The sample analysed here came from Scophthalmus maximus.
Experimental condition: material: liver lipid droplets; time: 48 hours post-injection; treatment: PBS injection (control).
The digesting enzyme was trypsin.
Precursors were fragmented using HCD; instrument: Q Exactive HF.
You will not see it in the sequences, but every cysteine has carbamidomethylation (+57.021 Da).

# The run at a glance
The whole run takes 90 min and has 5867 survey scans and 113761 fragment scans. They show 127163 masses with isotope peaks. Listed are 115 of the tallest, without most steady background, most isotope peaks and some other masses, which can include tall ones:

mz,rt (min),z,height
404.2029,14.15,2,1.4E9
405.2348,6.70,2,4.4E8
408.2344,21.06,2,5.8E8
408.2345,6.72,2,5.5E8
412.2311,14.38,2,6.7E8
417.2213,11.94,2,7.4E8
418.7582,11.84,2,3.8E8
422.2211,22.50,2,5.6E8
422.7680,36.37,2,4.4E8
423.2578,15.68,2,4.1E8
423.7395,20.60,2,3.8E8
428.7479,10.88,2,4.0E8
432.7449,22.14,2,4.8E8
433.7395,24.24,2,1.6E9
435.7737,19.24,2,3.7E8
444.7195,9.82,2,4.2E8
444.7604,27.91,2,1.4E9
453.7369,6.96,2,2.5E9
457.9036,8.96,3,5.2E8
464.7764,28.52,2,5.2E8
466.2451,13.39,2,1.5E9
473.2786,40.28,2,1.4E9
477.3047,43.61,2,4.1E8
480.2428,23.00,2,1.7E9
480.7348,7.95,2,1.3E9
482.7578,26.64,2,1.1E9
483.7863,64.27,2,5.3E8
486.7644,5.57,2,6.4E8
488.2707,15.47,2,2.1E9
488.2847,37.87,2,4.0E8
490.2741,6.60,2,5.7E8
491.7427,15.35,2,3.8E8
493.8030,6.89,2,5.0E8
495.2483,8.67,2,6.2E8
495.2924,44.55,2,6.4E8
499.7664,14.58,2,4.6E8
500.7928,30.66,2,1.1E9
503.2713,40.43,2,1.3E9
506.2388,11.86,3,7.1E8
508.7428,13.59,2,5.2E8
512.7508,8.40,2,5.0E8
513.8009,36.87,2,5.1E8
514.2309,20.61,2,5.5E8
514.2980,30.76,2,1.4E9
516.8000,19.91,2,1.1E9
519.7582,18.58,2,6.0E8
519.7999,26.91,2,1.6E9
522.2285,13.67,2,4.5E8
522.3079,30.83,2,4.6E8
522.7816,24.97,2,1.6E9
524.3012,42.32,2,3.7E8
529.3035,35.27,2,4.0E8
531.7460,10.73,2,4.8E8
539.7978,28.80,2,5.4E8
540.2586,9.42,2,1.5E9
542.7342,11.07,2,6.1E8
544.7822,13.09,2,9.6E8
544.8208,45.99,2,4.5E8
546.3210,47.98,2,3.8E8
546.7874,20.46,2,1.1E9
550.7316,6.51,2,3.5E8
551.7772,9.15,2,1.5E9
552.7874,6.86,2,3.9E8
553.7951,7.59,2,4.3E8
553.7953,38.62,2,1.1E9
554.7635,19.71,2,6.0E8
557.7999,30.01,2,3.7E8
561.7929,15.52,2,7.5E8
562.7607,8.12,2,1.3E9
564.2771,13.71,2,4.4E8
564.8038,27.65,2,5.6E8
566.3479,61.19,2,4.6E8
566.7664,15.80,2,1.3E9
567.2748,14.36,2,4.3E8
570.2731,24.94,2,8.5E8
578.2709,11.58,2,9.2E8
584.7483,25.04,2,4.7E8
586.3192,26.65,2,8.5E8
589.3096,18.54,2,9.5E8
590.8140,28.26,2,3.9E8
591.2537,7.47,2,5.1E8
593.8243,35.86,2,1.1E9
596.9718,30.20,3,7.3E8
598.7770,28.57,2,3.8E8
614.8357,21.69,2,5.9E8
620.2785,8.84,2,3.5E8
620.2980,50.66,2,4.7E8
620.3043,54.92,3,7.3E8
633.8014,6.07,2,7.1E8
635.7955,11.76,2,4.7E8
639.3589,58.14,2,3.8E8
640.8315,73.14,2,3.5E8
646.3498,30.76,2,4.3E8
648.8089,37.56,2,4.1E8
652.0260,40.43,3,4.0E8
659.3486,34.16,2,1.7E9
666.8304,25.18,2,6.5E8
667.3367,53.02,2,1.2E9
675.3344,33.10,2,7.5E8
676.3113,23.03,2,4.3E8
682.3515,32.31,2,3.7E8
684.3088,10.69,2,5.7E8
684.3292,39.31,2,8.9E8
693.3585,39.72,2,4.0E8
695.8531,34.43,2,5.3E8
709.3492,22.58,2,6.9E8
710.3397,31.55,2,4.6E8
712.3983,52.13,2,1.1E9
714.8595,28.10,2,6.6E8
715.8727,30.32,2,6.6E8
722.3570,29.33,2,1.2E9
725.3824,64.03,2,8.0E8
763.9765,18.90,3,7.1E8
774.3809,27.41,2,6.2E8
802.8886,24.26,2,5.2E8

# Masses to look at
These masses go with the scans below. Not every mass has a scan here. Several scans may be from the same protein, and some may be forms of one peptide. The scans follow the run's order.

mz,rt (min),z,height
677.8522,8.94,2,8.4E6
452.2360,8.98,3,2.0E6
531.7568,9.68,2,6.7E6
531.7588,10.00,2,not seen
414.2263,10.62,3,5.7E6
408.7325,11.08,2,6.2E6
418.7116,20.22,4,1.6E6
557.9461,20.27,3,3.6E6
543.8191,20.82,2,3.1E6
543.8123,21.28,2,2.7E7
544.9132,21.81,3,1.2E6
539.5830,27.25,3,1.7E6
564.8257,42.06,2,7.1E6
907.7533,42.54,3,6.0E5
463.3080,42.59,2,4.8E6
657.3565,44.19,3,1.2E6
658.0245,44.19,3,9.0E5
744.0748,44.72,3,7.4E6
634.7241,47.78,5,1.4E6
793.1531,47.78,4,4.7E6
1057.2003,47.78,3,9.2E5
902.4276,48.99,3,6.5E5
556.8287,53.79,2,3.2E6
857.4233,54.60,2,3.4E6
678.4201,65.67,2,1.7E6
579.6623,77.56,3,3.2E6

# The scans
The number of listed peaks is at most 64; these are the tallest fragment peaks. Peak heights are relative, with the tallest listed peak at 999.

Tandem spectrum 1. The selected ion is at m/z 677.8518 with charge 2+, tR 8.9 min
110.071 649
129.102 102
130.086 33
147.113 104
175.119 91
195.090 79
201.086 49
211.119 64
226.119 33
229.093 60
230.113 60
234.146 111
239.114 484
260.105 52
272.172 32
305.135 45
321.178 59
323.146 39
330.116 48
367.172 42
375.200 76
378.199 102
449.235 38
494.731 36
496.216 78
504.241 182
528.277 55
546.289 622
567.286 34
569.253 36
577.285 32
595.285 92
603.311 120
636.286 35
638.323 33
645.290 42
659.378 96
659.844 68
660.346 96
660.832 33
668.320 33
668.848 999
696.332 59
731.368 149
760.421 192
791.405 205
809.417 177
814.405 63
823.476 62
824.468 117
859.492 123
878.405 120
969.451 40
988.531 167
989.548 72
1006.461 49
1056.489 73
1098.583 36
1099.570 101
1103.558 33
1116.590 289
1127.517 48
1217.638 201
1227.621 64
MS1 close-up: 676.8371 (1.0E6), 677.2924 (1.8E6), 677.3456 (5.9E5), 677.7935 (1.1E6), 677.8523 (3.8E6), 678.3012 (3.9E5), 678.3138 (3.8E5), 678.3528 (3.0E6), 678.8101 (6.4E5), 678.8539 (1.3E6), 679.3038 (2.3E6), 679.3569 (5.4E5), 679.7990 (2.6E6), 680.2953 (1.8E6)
What it could be:
* HTQEVTLPAGSSK, probability 0.99
Interpreted peaks: parent-H2O²⁺ (668.848); imm H (110.071); y6 (546.289); b2 (239.114); y11 (1116.590); b7-H2O (791.405); y12 (1217.638); y8 (760.421); b7 (809.417); y10 (988.531); y9 (859.492); y2 (234.146); y1 (147.113); y1-H2O (129.102); y4 (378.199); y11-NH3 (1099.570); y7 (659.378); b5 (595.285); b4 (496.216); a2 (211.119); int(TQ) (230.113); y3 (321.178); b6 (696.332); y6-H2O (528.277); b3 (367.172); y5 (449.235); y11-H2O (1098.583); a5 (567.286); int(PAG) (226.119); b11-H2O (1103.558); y1-NH3 (130.086)
Likely also present: ESMQM[+15.9949]QVEAER (2+), giving y1 (175.119); y3 (375.200); y4 (504.241); y5 (603.311); y6 (731.368); y7 (878.405); y8 (1006.461)

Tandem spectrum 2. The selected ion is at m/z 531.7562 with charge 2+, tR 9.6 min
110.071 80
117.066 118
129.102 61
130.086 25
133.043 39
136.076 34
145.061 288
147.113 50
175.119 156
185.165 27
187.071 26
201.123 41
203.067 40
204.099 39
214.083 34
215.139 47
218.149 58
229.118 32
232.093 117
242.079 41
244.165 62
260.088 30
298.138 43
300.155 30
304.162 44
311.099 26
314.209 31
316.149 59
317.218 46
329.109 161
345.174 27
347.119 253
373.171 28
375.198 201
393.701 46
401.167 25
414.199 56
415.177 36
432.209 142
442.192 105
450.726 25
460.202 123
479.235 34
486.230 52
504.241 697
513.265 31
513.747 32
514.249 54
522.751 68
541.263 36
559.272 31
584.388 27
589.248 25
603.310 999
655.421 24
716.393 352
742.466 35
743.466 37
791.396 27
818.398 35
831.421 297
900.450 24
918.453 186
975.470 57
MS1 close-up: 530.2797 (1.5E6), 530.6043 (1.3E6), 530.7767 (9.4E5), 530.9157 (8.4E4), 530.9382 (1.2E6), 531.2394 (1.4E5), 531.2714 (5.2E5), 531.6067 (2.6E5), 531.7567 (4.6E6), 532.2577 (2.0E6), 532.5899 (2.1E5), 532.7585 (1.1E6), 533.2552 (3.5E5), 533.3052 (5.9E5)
What it could be:
* SGSDLVEAER, probability 0.99
Interpreted peaks: y5 (603.310); y4 (504.241); y6 (716.393); y7 (831.421); b2 (145.061); b4 (347.119); y3 (375.198); y8 (918.453); b4-H2O (329.109); y1 (175.119); a5 (432.209); b5 (460.202); a2 (117.066); b3 (232.093); b5-H2O (442.192); parent-H2O²⁺ (522.751); int(SDL) (316.149); y9 (975.470); y4-H2O (486.230); y2 (304.162); int(SDL-H2O) (298.138); int(GSD-H2O) (242.079); int(DL-CO) (201.123); int(SD) (203.067); a3 (204.099); b6-H2O (541.263); y9-H2O²⁺ (479.235); b3-H2O (214.083); int(DL) (229.118); b6 (559.272); int(VEA) (300.155); int(GSD) (260.088); int(GSDL) (373.171); y8-H2O²⁺ (450.726); y8-H2O (900.450)

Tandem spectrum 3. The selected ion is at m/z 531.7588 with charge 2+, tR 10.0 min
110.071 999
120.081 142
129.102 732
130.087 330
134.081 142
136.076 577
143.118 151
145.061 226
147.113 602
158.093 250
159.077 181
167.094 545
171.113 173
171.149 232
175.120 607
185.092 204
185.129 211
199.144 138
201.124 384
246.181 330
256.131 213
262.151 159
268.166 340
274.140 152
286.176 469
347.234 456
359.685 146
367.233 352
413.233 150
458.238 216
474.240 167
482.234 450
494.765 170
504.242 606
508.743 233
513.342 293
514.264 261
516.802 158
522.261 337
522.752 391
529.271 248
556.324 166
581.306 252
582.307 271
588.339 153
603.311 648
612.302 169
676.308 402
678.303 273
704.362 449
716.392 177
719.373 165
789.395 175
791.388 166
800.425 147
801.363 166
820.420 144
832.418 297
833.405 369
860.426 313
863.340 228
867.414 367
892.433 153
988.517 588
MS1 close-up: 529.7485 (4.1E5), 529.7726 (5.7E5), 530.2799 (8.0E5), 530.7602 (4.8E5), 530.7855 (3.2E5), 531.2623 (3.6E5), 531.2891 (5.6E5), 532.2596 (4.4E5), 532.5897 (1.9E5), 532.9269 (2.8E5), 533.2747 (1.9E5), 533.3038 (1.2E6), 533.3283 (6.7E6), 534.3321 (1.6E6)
The same precursor as scan 2 and at about the same time. Shared peaks include that scan's b2, y1, y4, y5 and y6.
What it could be:
* SGSDLVEAER, probability 0.99
Interpreted peaks: y5 (603.311); y1 (175.120); y4 (504.242); parent-H2O²⁺ (522.752); y1-NH3 (158.093); b2 (145.061); y6 (716.392)

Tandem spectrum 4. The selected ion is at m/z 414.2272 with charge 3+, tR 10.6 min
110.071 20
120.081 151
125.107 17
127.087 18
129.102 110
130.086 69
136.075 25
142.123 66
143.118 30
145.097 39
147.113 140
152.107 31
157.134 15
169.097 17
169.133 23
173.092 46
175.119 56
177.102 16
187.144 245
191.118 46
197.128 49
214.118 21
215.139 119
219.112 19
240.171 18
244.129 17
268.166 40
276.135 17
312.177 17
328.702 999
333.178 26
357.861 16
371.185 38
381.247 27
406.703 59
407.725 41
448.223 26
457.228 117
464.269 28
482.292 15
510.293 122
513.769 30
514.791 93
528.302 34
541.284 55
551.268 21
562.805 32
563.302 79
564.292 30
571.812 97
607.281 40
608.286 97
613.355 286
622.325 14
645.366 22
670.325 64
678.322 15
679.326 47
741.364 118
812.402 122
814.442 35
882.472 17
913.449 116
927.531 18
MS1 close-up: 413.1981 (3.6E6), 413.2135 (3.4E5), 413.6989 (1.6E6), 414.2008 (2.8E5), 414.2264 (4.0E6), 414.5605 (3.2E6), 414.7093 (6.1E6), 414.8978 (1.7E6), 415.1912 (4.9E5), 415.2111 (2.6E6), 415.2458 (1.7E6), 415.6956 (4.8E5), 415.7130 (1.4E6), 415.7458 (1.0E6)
What it could be:
* LTITAAEQTHR, probability 0.99
Interpreted peaks: a2 (187.144); y7 (812.402); b2 (215.139); y6 (741.364); y8²⁺ (457.228); y8 (913.449); y5 (670.325); y7²⁺ (406.703); y1 (175.119); y4 (541.284); b2-H2O (197.128); y6²⁺ (371.185); y10²⁺ (564.292); y9²⁺ (513.769); y8-H2O²⁺ (448.223); imm H (110.071); y2 (312.177); int(TAA) (244.129); b5-H2O (482.292)

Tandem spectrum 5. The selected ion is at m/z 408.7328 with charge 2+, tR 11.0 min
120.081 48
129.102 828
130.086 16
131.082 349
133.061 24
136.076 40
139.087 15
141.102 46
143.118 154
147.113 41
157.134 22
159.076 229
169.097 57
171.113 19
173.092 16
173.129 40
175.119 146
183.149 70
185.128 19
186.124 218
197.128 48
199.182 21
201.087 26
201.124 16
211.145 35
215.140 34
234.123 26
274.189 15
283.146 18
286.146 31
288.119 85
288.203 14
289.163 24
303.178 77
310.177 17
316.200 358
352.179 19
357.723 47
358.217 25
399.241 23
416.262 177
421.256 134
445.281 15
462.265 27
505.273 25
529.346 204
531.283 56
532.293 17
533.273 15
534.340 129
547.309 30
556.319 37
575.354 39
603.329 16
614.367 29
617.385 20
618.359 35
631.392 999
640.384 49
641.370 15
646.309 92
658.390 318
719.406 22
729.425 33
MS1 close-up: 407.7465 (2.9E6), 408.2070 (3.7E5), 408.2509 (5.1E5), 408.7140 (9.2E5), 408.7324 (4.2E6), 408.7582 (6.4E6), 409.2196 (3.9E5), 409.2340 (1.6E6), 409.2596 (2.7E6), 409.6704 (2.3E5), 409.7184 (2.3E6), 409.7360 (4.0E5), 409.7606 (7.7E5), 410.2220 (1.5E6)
What it could be:
* SAELLQR, probability 0.98
Interpreted peaks: a2 (131.082); y5 (658.390); b2 (159.076); y4 (529.346); y3 (416.262); y1 (175.119); b3 (288.119); y2 (303.178); y6 (729.425)

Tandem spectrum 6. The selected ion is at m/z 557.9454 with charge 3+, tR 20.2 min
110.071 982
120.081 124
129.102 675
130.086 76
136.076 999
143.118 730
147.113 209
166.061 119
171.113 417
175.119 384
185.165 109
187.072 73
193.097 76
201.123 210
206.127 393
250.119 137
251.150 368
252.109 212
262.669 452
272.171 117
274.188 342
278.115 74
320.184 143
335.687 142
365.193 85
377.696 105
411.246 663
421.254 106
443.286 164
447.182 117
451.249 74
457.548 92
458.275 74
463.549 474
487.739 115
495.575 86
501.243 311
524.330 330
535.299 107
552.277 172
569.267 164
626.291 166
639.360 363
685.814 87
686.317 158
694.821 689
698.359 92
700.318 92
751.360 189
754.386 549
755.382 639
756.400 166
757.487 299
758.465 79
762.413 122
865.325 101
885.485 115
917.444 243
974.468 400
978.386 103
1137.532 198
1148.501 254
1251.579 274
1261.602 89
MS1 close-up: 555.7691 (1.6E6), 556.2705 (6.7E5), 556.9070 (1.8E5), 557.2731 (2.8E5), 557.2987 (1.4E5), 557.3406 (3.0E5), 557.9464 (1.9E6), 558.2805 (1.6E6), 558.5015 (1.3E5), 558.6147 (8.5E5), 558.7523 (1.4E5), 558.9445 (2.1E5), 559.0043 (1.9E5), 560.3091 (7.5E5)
What it could be:
* AVIHNYGYDDLHVR, probability 0.99
Interpreted peaks: imm Y (136.076); imm H (110.071); a2 (143.118); y11²⁺ (694.821); y3 (411.246); b7 (755.382); y6 (754.386); y11³⁺ (463.549); y4²⁺ (262.669); b2 (171.113); y8 (974.468); y3²⁺ (206.127); y1 (175.119); int(IH) (251.150); y5 (639.360); y2 (274.188); y4 (524.330); y12³⁺ (501.243); y10 (1251.579); b10 (1148.501); y7 (917.444); int(HN) (252.109); y9 (1137.532); y12²⁺ (751.360); y10²⁺ (626.291); y9²⁺ (569.267); y5²⁺ (320.184); int(NY-CO) (250.119); y8²⁺ (487.739); b5 (535.299); b4 (421.254); y6²⁺ (377.696); b6 (698.359); y11-H2O²⁺ (685.814); int(IHN) (365.193); int(NY) (278.115)

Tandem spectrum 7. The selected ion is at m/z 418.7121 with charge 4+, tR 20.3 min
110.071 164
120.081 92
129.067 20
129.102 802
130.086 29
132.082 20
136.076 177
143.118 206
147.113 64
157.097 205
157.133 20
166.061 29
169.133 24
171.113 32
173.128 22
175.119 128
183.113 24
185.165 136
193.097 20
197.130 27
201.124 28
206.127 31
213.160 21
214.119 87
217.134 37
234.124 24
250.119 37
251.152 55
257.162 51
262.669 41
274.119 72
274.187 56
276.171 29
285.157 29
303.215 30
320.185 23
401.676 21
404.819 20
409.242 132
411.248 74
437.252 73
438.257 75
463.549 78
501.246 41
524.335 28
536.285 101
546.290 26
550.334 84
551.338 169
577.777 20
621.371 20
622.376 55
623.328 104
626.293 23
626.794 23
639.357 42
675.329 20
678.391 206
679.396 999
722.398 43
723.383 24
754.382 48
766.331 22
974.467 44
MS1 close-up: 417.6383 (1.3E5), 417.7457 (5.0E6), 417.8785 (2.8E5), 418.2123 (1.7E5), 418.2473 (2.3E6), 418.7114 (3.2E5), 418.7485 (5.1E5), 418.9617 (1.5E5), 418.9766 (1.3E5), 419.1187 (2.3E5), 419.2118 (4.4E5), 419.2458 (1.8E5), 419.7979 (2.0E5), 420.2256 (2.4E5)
Same neutral mass as scan 6, at another charge and at about the same time. Recurring here: that scan's y4²⁺, y5, y5²⁺, y6, y8, y10²⁺, y11³⁺ and y12³⁺.
What it could be:
* AVIHNYGYDDLHVR, probability 0.99
Interpreted peaks: a2 (143.118); imm Y (136.076); imm H (110.071); y1 (175.119); y11³⁺ (463.549); y3 (411.248); y2 (274.187); y2-NH3 (257.162); y6 (754.382); y8 (974.467); y5 (639.357); y4²⁺ (262.669); y12³⁺ (501.246); b2 (171.113); y3²⁺ (206.127); y4 (524.335); y10²⁺ M+1 (626.794); y10²⁺ (626.293); y5²⁺ (320.185)
Likely also present: GVGALYVR (2+), giving b2 (157.097); b3 (214.119); b4 (285.157); y3 (437.252); y4 (550.334); y5 (621.371); y6 (678.391)

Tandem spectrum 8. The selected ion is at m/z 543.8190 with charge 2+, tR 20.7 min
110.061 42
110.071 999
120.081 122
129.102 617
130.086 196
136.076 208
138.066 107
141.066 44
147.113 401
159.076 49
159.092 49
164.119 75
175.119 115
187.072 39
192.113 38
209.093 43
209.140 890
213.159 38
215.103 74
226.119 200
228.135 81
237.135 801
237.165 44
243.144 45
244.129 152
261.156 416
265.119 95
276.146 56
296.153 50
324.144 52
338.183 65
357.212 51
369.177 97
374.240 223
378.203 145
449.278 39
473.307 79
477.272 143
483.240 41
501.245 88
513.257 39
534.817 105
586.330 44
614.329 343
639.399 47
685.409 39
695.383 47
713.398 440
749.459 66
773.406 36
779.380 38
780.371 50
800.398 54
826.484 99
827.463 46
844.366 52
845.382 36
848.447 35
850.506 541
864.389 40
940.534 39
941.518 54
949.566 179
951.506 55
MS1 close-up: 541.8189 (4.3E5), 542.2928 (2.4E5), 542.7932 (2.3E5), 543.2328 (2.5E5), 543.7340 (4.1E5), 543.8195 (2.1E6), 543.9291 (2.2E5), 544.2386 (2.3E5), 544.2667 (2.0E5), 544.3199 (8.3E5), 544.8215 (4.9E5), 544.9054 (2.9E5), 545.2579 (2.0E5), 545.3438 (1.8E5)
What it could be:
* HVTYLVLNK, probability 0.99
Interpreted peaks: imm H (110.071); a2 (209.140); b2 (237.135); y1-H2O (129.102); y7 (850.506); b6 (713.398); y2 (261.156); y1 (147.113); b5 (614.329); y3 (374.240); imm Y (136.076); y1-NH3 (130.086); y8 (949.566); y2-NH3 (244.129); int(TYL) (378.203); int(VTYL) (477.272); parent-H2O²⁺ (534.817); b7 (826.484); int(TY) (265.119); b4 (501.245); int(LN) (228.135); y4 (473.307); y6 (749.459); b3 (338.183); y3-NH3 (357.212); b6-H2O (695.383); y2-H2O (243.144); b4-H2O (483.240); b8 (940.534); int(LV) (213.159)

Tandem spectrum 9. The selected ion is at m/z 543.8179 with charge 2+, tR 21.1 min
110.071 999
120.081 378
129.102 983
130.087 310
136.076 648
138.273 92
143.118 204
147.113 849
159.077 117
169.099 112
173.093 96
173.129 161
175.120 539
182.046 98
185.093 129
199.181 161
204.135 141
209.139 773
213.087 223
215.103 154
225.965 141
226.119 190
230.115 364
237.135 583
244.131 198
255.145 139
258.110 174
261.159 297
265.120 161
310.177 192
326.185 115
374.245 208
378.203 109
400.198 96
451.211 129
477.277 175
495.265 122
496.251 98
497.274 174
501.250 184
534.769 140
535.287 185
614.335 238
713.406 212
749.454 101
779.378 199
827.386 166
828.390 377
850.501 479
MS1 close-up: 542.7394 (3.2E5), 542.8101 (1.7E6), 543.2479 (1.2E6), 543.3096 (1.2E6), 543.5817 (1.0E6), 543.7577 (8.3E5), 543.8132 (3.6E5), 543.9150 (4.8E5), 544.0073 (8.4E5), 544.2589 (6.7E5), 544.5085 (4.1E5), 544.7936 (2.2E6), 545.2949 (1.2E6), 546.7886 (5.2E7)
The same precursor as scan 8 and at about the same time. Recurring here: scan 8's b4, b5, b6, y1, y2, y3, y6 and y7.
What it could be:
* HVTYLVLNK, probability 0.99
Interpreted peaks: imm H (110.071); y1-H2O (129.102); y1 (147.113); a2 (209.139); imm Y (136.076); b2 (237.135); y7 (850.501); y1-NH3 (130.087); y2 (261.159); b5 (614.335); b6 (713.406); y3 (374.245); y2-NH3 (244.131); b4 (501.250); int(VTYL) (477.277); int(TY) (265.120); int(TYL) (378.203); y6 (749.454)

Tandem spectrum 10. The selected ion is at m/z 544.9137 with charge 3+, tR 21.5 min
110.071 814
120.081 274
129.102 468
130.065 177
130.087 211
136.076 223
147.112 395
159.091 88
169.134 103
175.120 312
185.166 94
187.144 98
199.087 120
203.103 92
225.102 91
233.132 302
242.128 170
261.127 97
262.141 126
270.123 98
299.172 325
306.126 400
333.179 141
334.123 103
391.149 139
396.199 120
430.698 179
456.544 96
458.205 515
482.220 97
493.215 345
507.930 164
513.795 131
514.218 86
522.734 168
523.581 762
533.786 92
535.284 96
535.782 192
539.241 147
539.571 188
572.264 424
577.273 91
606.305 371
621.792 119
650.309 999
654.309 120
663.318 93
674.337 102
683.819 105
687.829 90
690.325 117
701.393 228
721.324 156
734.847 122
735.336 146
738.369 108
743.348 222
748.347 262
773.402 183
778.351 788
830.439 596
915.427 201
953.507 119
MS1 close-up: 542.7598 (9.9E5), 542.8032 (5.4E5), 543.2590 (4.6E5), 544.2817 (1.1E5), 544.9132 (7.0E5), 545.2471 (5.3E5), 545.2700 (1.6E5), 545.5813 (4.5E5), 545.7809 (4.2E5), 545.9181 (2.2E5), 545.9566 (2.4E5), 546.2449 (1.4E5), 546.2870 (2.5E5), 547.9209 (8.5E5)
What it could be:
* M[+15.9949]WGVVEHGDIGCTR, probability 0.99
Interpreted peaks: y12²⁺ (650.309); imm H (110.071); y7 (778.351); parent-CH4SO³⁺ (523.581); y8²⁺ (458.205); y10²⁺ (572.264); a2 (306.126); y5 (606.305); y4 (493.215); y1 (175.120); y13²⁺ (743.348); y8 (915.427); parent-NH3³⁺ M+1 (539.571); y9²⁺ (522.734); y6 (721.324); parent-NH3³⁺ (539.241); b3 (391.149); y13-NH3²⁺ (734.847); y11²⁺ (621.792); b2 (334.123); b2-CH4SO (270.123); imm W (159.091); b9²⁺ (514.218)

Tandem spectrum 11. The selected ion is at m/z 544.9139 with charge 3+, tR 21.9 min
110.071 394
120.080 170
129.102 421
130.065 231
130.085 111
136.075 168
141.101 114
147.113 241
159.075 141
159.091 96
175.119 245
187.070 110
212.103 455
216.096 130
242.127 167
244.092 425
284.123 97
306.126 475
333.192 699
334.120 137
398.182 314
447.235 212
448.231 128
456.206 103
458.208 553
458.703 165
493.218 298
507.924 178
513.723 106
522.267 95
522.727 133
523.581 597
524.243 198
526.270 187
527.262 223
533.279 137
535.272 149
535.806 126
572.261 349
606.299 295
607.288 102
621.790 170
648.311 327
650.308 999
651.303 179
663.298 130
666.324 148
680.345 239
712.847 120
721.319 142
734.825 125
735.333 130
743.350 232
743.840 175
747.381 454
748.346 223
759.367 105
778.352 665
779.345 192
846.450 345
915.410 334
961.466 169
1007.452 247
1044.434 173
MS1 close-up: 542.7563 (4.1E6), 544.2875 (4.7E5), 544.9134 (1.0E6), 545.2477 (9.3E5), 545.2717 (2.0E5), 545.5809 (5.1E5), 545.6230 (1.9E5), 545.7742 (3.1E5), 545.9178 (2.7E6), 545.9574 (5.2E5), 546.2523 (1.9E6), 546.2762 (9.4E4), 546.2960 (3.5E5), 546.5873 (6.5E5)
Same precursor as scan 10 and at about the same time. The peaks in common include that scan's y7, y8, y8²⁺, y9²⁺, y10²⁺, y11²⁺, y12²⁺ and y13²⁺.
What it could be:
* M[+15.9949]WGVVEHGDIGCTR, probability 0.99
Interpreted peaks: y12²⁺ (650.308); y7 (778.352); parent-CH4SO³⁺ (523.581); y8²⁺ (458.208); a2 (306.126); imm H (110.071); y10²⁺ (572.261); y8 (915.410); y4 (493.218); y5 (606.299); y1 (175.119); y13²⁺ (743.350); y9 (1044.434); y11²⁺ (621.790); y6 (721.319); b2 (334.120); y9²⁺ (522.727); y13-NH3²⁺ (734.825); y9-H2O²⁺ (513.723); imm W (159.091)

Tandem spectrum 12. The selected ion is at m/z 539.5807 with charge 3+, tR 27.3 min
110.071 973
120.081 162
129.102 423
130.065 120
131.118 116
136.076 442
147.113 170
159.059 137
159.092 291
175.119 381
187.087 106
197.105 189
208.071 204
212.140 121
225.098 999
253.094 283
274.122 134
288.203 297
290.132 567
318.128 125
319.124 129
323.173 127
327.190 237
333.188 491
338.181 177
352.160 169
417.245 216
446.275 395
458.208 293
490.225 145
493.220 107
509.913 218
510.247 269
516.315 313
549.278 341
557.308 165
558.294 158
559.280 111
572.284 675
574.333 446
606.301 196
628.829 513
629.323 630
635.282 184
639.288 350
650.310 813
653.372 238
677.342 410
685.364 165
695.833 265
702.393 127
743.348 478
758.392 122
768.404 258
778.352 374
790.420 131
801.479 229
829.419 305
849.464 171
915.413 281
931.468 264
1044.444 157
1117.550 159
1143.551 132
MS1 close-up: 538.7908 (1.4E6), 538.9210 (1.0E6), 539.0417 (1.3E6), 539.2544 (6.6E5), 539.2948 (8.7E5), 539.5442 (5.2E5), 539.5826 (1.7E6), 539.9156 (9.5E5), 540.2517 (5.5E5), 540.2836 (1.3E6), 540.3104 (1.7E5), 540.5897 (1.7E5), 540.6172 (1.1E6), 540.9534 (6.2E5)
Against scan 10, this peptide measures about 16.00 Da lighter. Shared peaks include scan 10's y1, y4, y5, y7, y8, y8²⁺, y12²⁺ and y13²⁺. Moved by the same mass: that scan's b2 to 318.128.
What it could be:
* MWGVVEHGDIGCTR, probability 0.99
Interpreted peaks: imm H (110.071); y12²⁺ (650.310); a2 (290.132); y13²⁺ (743.348); y1 (175.119); y7 (778.352); y8²⁺ (458.208); imm W (159.092); y8 (915.413); y5 (606.301); y6-H2O²⁺ (352.160); y9 (1044.444); b2 (318.128); y4 (493.220)
Likely also present: SHLCWYDHVEIR (3+), giving b2 (225.098); y2 (288.203); b3 (338.181); y3 (417.245); y4 (516.315); y5 (653.372); y6 (768.404); y7 (931.468); y8 (1117.550)

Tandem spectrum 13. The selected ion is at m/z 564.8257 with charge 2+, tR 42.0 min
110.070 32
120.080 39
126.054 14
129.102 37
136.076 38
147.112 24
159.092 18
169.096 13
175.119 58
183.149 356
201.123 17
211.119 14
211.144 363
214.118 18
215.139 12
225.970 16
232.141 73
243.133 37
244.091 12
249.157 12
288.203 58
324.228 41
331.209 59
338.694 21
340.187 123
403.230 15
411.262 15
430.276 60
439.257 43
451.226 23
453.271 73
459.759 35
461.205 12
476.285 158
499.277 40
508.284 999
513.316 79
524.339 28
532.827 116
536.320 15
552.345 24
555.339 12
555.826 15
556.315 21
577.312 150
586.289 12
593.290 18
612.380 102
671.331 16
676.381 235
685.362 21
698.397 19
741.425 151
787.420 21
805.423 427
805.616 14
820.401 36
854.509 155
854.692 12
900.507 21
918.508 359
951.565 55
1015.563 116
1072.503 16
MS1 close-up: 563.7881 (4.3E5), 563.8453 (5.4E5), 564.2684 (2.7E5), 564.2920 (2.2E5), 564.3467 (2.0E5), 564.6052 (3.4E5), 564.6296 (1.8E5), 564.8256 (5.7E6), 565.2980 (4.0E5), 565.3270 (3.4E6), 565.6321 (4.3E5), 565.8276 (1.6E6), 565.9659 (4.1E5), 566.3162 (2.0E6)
What it could be:
* LPLEVM[+15.9949]VVGR, probability 0.99
Interpreted peaks: y9²⁺ (508.284); y7 (805.423); b2 (211.144); y8 (918.508); a2 (183.149); y6 (676.381); y9-CH4SO²⁺ (476.285); y8-CH4SO (854.509); y7-CH4SO (741.425); y5 (577.312); int(PLE) (340.187); parent-CH4SO²⁺ (532.827); y9 (1015.563); y6-CH4SO (612.380); y5-CH4SO (513.316); b4 (453.271); y2 (232.141); y4 (430.276); y3 (331.209); y1 (175.119); y9-CH4SO (951.565); int(PLEV) (439.257); b3 (324.228); y9-H2O²⁺ (499.277); int(LE) (243.133); y8²⁺ (459.759); b5 (552.345); y7-H2O (787.420); parent-NH3²⁺ (556.315); int(PLEVM[+15.9949]V) (685.362); y6²⁺ (338.694); parent-H2O²⁺ (555.826); int(LE-CO) (215.139); int(PLEVM[+15.9949]) (586.289)

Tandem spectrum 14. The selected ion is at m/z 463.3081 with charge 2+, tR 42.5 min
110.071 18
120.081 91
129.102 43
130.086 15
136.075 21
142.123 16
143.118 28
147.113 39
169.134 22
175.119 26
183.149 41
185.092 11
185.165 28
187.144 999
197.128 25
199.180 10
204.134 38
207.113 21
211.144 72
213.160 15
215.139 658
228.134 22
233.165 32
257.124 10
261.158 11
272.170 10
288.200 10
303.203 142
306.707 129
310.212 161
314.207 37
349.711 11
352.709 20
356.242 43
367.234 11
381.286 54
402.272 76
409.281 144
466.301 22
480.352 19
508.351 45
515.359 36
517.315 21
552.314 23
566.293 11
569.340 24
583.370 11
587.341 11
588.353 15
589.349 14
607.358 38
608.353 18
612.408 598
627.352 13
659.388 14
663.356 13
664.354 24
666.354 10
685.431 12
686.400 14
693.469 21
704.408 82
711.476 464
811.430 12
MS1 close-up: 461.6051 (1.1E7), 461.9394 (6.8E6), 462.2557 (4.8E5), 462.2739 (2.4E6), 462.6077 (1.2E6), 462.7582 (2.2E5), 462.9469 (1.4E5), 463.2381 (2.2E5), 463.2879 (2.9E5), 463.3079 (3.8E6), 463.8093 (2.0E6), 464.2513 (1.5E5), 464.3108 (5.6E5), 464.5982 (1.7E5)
What it could be:
* TIVPLVVGK, probability 0.99
Interpreted peaks: a2 (187.144); b2 (215.139); y6 (612.408); y7 (711.476); int(IVP) (310.212); int(VPLV) (409.281); y3 (303.203); y6²⁺ (306.707); y4 (402.272); int(PL) (211.144); y1-H2O (129.102); y7²⁺ (356.242); int(PL-CO) (183.149); y1 (147.113); y2 (204.134); b3 (314.207); y5 (515.359); int(IV-CO) (185.165); b2-H2O (197.128); int(PLVVG) (466.301); y1-NH3 (130.086); int(IV) (213.160)

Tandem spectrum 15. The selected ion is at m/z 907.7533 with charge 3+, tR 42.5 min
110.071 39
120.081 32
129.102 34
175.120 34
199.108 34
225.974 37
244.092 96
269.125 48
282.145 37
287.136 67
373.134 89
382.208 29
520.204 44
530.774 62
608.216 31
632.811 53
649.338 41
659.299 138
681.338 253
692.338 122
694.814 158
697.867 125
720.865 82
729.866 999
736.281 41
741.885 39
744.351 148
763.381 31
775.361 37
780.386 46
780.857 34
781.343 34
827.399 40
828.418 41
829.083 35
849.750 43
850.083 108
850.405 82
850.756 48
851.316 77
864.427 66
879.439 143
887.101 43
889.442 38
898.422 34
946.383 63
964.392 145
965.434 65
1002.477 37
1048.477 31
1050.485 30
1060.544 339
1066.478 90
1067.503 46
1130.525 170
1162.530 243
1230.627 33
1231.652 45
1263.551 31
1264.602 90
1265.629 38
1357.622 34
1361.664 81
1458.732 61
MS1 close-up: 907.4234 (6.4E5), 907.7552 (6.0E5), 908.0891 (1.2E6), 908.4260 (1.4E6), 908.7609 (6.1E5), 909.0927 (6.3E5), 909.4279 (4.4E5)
What it could be:
* DQEFDTDIPTTPPPTTTTAPM[+15.9949]TTAR, probability 0.95
Interpreted peaks: y14²⁺ (729.866); y13²⁺ (681.338); b8 (964.392); y17²⁺ (879.439); y14-CH4SO²⁺ (697.867); y6 (692.338); b2 (244.092); y12 (1264.602); b3 (373.134); y14-H2O²⁺ (720.865); y13 (1361.664); b7 (851.316); y8 (864.427); b8-H2O (946.383); y14 (1458.732); y12²⁺ (632.811); y15²⁺ (780.386); b4 (520.204); b6 (736.281); y13-CH4SO²⁺ (649.338); y1 (175.120); int(PT) (199.108); imm F (120.081); b11 (1263.551); y7 (763.381)

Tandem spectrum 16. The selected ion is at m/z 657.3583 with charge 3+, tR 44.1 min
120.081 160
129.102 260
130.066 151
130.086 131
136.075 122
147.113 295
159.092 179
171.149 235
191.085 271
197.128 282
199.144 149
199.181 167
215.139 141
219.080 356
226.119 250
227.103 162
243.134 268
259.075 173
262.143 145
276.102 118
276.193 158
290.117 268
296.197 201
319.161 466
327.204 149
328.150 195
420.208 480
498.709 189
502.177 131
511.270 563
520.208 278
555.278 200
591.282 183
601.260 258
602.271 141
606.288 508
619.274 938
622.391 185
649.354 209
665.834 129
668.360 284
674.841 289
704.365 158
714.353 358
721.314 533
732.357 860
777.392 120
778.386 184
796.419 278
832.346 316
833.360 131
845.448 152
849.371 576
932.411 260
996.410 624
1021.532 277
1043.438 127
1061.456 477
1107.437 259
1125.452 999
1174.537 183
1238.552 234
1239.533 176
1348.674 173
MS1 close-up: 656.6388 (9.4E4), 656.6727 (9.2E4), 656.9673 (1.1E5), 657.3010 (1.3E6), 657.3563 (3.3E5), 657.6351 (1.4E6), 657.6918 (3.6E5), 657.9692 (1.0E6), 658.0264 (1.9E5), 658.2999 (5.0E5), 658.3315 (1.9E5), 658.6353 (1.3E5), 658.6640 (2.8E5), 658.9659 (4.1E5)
What it could be:
* VVQPVVPETPQFTSTNVK, probability 0.90
Interpreted peaks: y9²⁺ (511.270); y1 (147.113); y12²⁺ (674.841); y7 (796.419); y9 (1021.532); y1-H2O (129.102); a2 (171.149); y6 (649.354); b6 (622.391); y12 (1348.674); imm F (120.081); b3 (327.204); b2 (199.144); y1-NH3 (130.086); y12-H2O²⁺ (665.834)
Likely also present: M[+15.9949]AATEVLIEM[+15.9949]QDWTGDK (3+), giving b2 (219.080); b3 (290.117); y3 (319.161); y4 (420.208); b5 (520.208); y5 (606.288); b6 (619.274); y6 (721.314); b7 (732.357); b8 (845.448); y7 (849.371); y8 (996.410); y9 (1125.452)

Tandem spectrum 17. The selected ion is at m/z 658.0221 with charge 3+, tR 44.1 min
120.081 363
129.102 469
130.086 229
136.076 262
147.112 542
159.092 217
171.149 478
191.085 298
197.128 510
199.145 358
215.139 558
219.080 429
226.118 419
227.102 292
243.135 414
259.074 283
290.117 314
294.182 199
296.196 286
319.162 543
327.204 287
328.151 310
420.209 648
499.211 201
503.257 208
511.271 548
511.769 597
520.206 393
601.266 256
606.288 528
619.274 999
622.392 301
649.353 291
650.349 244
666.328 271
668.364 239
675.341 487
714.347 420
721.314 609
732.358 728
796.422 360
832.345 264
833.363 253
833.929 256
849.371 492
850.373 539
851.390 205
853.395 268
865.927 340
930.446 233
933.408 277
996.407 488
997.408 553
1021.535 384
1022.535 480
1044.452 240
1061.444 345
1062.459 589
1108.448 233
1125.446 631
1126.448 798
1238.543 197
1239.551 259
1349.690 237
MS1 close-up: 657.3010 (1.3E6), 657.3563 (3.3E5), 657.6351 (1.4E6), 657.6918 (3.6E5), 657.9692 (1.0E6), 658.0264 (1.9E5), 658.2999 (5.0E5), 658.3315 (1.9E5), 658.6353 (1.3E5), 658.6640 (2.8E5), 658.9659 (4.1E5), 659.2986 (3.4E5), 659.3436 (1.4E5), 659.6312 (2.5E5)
What it could be:
* VVQPVVPETPQ[+0.9840]FTSTNVK picked at isotope +1, probability 0.55
* VVQPVVPETPQFTSTNVK picked at isotope +2, probability 0.35
Either deamidation, or the instrument picked a heavier isotope.
Interpreted peaks (top candidate): y9²⁺ (511.769); y1 (147.112); y12²⁺ (675.341); y9 (1022.535); a2 (171.149); y1-H2O (129.102); imm F (120.081); y7 (796.422); b2 (199.145); int(PET) (328.151); b6 (622.392); y6 (649.353); b3 (327.204); int(PVV) (296.196); y12-H2O²⁺ (666.328); y1-NH3 (130.086); y9-NH3²⁺ (503.257)

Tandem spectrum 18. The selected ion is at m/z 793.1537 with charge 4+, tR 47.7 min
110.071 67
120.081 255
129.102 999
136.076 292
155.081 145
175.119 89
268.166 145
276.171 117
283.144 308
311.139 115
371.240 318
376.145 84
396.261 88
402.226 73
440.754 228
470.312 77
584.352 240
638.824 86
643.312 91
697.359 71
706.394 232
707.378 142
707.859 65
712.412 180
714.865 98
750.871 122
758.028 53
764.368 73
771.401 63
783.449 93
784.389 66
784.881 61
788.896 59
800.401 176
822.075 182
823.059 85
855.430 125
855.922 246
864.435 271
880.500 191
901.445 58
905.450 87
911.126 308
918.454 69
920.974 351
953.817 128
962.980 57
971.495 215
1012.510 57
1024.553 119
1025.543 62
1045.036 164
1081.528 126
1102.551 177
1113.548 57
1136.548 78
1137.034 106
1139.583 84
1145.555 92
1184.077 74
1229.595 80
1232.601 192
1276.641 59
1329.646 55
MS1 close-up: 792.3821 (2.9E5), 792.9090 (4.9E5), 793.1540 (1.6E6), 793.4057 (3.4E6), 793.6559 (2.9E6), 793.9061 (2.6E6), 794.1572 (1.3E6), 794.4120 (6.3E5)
What it could be:
* YFKPGLPYDFTIQVSHHDGSPAQNVPVR, probability 0.99
Interpreted peaks: y17²⁺ (920.974); y3 (371.240); y25³⁺ (911.126); a2 (283.144); imm Y (136.076); y16²⁺ (864.435); imm F (120.081); y16-NH3²⁺ (855.922); y5 (584.352); b6 (706.394); y8²⁺ (440.754); y18²⁺ (971.495); y22²⁺ (1232.601); y8 (880.500); y22³⁺ (822.075); y6 (712.412); y20²⁺ (1102.551); y15²⁺ (800.401); y19²⁺ (1045.036); int(PG) (155.081); int(PGL) (268.166); y26³⁺ (953.817); b9 (1081.528); y16-H2O²⁺ (855.430); y14²⁺ (750.871); y10 (1024.553); int(FK) (276.171); b2 (311.139); b20-NH3²⁺ (1137.034); y7 (783.449); b20²⁺ (1145.555); int(PGLPYD) (643.312); y1 (175.119); int(KPGL) (396.261); y12²⁺ (638.824); y11 (1139.583); b22²⁺ (1229.595); b20-H2O²⁺ (1136.548); y4 (470.312); y21²⁺ (1184.077); b7²⁺ (402.226); imm H (110.071); y12 (1276.641); parent-NH3⁴⁺ (788.896); y18-NH3²⁺ (962.980); b11 (1329.646)

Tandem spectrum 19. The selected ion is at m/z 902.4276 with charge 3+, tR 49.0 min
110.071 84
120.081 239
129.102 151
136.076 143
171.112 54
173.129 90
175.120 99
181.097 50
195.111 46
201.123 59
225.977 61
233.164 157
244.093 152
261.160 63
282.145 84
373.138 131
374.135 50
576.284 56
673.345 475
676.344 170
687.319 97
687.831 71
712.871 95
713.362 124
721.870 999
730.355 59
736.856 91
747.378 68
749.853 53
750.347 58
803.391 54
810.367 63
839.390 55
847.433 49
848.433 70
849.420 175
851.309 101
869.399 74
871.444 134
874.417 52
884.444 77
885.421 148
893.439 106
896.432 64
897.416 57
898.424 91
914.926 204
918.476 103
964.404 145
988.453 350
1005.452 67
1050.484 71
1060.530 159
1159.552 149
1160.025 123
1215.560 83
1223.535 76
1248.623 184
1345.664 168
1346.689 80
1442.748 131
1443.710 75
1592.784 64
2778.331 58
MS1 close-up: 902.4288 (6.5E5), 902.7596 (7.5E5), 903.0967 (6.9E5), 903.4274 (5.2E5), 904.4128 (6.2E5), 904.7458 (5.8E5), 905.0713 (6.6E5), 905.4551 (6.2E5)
Compared with scan 15, this peptide measures about 15.98 Da lighter. Shared peaks include that scan's b2, b3, b7, b8 and y1. Shifted by that mass, divided by the ion's charge: scan 15's y8 to 848.433, y12 to 1248.623, y13 to 1345.664, y13²⁺ to 673.345, y14 to 1442.748.
What it could be:
* DQEFDTDIPTTPPPTTTTAPMTTAR, probability 0.99
Interpreted peaks: y14²⁺ (721.870); y13²⁺ (673.345); imm F (120.081); y12 (1248.623); y6 (676.344); y13 (1345.664); b2 (244.093); b8 (964.404); y17²⁺ (871.444); b3 (373.138); y14 (1442.748); y14-NH3²⁺ (713.362); b7 (851.309); y1 (175.120); y14-H2O²⁺ (712.871); y8 (848.433); y7 (747.378); parent-H2O³⁺ (896.432); y7-NH3 (730.355); y11²⁺ (576.284)

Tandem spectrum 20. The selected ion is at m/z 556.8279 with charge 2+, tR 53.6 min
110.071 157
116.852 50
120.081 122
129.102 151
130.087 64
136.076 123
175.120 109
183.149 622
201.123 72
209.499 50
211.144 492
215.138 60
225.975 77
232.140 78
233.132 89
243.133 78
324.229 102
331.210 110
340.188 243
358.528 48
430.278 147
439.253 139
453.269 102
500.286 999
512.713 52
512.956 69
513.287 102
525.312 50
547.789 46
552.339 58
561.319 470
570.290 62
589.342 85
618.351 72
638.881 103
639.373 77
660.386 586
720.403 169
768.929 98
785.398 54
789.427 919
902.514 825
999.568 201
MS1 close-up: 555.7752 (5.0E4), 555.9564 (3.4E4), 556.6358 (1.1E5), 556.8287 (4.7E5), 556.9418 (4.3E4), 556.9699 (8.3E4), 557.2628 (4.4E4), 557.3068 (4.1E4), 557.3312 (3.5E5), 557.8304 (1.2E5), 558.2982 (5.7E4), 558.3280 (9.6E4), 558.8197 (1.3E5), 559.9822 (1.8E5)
Relative to scan 13, the neutral mass is about 16.00 Da lighter. The peaks in common include that scan's b2, b3, b4, b5, y1, y2, y3 and y4. Shifted by that mass: scan 13's y5 to 561.319, y6 to 660.386, y7 to 789.427, y8 to 902.514, y9 to 999.568.
What it could be:
* LPLEVMVVGR, probability 0.99
Interpreted peaks: y9²⁺ (500.286); y7 (789.427); y8 (902.514); a2 (183.149); y6 (660.386); b2 (211.144); y5 (561.319); int(PLE) (340.188); y9 (999.568); y4 (430.278); int(PLEV) (439.253); y3 (331.210); y1 (175.120); b3 (324.229); b4 (453.269); y2 (232.140); int(LE) (243.133); int(LE-CO) (215.138); b5 (552.339)

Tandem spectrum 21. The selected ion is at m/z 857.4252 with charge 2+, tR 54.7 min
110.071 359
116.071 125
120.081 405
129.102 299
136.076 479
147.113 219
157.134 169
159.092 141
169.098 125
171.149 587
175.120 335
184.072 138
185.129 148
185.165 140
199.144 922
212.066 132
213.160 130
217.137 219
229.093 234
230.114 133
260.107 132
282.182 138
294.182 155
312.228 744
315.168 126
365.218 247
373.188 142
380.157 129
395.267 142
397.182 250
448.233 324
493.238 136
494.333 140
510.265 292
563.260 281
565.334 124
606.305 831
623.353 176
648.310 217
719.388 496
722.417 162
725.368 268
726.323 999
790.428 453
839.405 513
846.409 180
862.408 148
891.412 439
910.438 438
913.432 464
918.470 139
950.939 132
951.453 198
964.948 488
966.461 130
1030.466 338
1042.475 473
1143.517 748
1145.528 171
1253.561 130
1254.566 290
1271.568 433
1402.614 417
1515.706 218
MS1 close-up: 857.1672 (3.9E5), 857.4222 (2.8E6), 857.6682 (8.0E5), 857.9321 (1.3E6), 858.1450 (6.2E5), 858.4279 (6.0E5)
What it could be:
* VVLMQTEGMCSIAFK, probability 0.99
Interpreted peaks: b2 (199.144); y10 (1143.517); b3 (312.228); a2 (171.149); y9 (1042.475); y8 (913.432); y11 (1271.568); y12 (1402.614); imm F (120.081); y1-H2O (129.102); y11-NH3 (1254.566); y10-H2O²⁺ (563.260); y6 (725.368); y3 (365.218); y1 (147.113); y13 (1515.706); y2 (294.182); int(LMQ) (373.188); y11-H2O (1253.561); y5 (565.334)

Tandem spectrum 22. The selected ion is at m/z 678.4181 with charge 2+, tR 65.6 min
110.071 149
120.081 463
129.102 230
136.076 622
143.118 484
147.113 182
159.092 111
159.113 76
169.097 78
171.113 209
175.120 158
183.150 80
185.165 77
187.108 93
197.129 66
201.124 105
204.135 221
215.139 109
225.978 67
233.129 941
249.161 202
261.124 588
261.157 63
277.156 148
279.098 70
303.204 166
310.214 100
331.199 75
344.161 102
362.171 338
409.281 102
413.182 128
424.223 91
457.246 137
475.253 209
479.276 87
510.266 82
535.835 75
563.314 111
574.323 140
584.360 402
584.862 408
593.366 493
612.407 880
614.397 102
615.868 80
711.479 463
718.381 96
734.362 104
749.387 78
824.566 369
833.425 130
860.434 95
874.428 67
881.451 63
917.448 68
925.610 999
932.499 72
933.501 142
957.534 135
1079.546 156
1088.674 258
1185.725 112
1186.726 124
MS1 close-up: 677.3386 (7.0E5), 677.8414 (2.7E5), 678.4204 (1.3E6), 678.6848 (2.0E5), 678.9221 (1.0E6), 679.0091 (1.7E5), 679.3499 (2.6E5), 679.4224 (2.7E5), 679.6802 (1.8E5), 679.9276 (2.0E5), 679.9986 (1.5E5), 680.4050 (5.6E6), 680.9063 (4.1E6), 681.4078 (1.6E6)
Compared with scan 14, the neutral mass is about 430.22 Da heavier. Shared peaks include scan 14's y1, y2, y3, y6 and y7.
What it could be:
* AVPYTIVPLVVGK, probability 0.99
Interpreted peaks: y9 (925.610); int(PY-CO) (233.129); y6 (612.407); imm Y (136.076); int(PY) (261.124); y11²⁺ (593.366); a2 (143.118); y7 (711.479); y11-H2O²⁺ M+1 (584.862); y11-H2O²⁺ (584.360); y8 (824.566); int(PYT) (362.171); y10 (1088.674); y1-H2O (129.102); y2 (204.135); int(PYTI) (475.253); b2 (171.113); y1 (147.113); y3 (303.204); int(PYTIV) (574.323); y11 M+1 (1186.726); y11 (1185.725); int(TI) (215.139); int(PYT-H2O) (344.161); int(VPLV) (409.281); int(IVP) (310.214); y2-NH3 (187.108); y10-H2O²⁺ (535.835); int(VP) (197.129)

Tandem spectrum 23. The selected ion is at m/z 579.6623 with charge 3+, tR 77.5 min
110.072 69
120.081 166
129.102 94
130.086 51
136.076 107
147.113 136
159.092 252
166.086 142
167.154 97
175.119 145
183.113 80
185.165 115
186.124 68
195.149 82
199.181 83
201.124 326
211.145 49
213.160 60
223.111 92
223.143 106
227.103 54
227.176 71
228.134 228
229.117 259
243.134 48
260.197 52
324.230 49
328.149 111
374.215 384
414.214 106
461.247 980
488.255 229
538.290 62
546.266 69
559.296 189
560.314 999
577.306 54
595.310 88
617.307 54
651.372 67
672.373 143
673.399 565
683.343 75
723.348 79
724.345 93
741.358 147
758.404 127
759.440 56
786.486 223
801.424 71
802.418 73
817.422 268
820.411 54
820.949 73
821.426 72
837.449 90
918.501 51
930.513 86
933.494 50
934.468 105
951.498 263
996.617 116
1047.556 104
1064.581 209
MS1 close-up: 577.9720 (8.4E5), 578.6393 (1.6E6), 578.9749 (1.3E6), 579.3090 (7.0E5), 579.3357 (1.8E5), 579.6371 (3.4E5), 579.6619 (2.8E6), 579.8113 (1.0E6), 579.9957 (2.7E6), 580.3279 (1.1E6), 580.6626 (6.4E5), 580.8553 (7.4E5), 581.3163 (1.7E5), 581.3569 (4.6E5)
What it could be:
* LNWPETPLLIVSGAAR, probability 0.99
Interpreted peaks: y6 (560.314); y5 (461.247); y7 (673.399); y4 (374.215); b8 (951.498); imm W (159.092); b2 (228.134); y8 (786.486); b9 (1064.581); b6 (741.358); y1 (175.119); y10 (996.617); int(IV-CO) (185.165); int(PET) (328.149); b3 (414.214); b8-NH3 (934.468); b9-NH3 (1047.556); int(LL-CO) (199.181); b6-H2O (723.348); int(LL) (227.176); int(PETPLL) (651.372); int(PETPL) (538.290); int(IV) (213.160); int(PE) (227.103); b8-H2O (933.494); int(PLL) (324.230); int(PL) (211.145)

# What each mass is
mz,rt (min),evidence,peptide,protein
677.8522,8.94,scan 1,HTQEVTLPAGSSK,"Complement component c3b, tandem duplicate 2 (A0A8D3BHY9)"
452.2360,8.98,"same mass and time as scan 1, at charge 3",HTQEVTLPAGSSK,"Complement component c3b, tandem duplicate 2 (A0A8D3BHY9)"
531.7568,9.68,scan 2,SGSDLVEAER,"Complement component c3b, tandem duplicate 2 (A0A8D3BHY9)"
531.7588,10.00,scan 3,SGSDLVEAER,"Complement component c3b, tandem duplicate 2 (A0A8D3BHY9)"
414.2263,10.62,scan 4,LTITAAEQTHR,"Complement component c3b, tandem duplicate 2 (A0A8D3BHY9)"
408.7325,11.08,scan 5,SAELLQR,"Complement component c3b, tandem duplicate 2 (A0A8D3BHY9)"
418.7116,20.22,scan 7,AVIHNYGYDDLHVR,"Complement component c3b, tandem duplicate 2 (A0A8D3BHY9)"
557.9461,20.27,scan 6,AVIHNYGYDDLHVR,"Complement component c3b, tandem duplicate 2 (A0A8D3BHY9)"
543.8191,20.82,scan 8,HVTYLVLNK,"Complement component c3b, tandem duplicate 2 (A0A8D3BHY9)"
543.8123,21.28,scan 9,HVTYLVLNK,"Complement component c3b, tandem duplicate 2 (A0A8D3BHY9)"
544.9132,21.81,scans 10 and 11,M[+15.9949]WGVVEHGDIGCTR,"Complement component c3b, tandem duplicate 2 (A0A8D3BHY9)"
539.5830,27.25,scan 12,MWGVVEHGDIGCTR,"Complement component c3b, tandem duplicate 2 (A0A8D3BHY9)"
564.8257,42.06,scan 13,LPLEVM[+15.9949]VVGR,"Complement component c3b, tandem duplicate 2 (A0A8D3BHY9)"
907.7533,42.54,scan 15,DQEFDTDIPTTPPPTTTTAPM[+15.9949]TTAR,"Complement component c3b, tandem duplicate 2 (A0A8D3BHY9)"
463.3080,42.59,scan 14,TIVPLVVGK,"Complement component c3b, tandem duplicate 2 (A0A8D3BHY9)"
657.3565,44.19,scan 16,VVQPVVPETPQFTSTNVK,"Complement component c3b, tandem duplicate 2 (A0A8D3BHY9)"
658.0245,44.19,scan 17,VVQPVVPETPQ[+0.9840]FTSTNVK picked at isotope +1 (uncertain),"Complement component c3b, tandem duplicate 2 (A0A8D3BHY9)"
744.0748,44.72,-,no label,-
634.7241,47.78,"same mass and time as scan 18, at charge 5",YFKPGLPYDFTIQVSHHDGSPAQNVPVR,"Complement component c3b, tandem duplicate 2 (A0A8D3BHY9)"
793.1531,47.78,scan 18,YFKPGLPYDFTIQVSHHDGSPAQNVPVR,"Complement component c3b, tandem duplicate 2 (A0A8D3BHY9)"
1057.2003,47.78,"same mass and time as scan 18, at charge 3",YFKPGLPYDFTIQVSHHDGSPAQNVPVR,"Complement component c3b, tandem duplicate 2 (A0A8D3BHY9)"
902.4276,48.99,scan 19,DQEFDTDIPTTPPPTTTTAPMTTAR,"Complement component c3b, tandem duplicate 2 (A0A8D3BHY9)"
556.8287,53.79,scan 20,LPLEVMVVGR,"Complement component c3b, tandem duplicate 2 (A0A8D3BHY9)"
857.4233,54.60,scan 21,VVLMQTEGMCSIAFK,"Complement component c3b, tandem duplicate 2 (A0A8D3BHY9)"
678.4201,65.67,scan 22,AVPYTIVPLVVGK,"Complement component c3b, tandem duplicate 2 (A0A8D3BHY9)"
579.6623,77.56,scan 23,LNWPETPLLIVSGAAR,"Complement component c3b, tandem duplicate 2 (A0A8D3BHY9)"

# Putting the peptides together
- Scans 1, 2, 3, 4, 5, 6, 7, 8, 9, 10, 11, 12, 13, 14, 15, 16, 17, 18, 19, 20, 21, 22 and 23: 15 peptides of Complement component c3b, tandem duplicate 2 (LOC118312277, A0A8D3BHY9). These scans cover residues 367-376, 396-439, 507-517, 522-530, 646-659, 701-707, 763-787, 826-843, 963-991 and 994-1029 of its 1780 residues.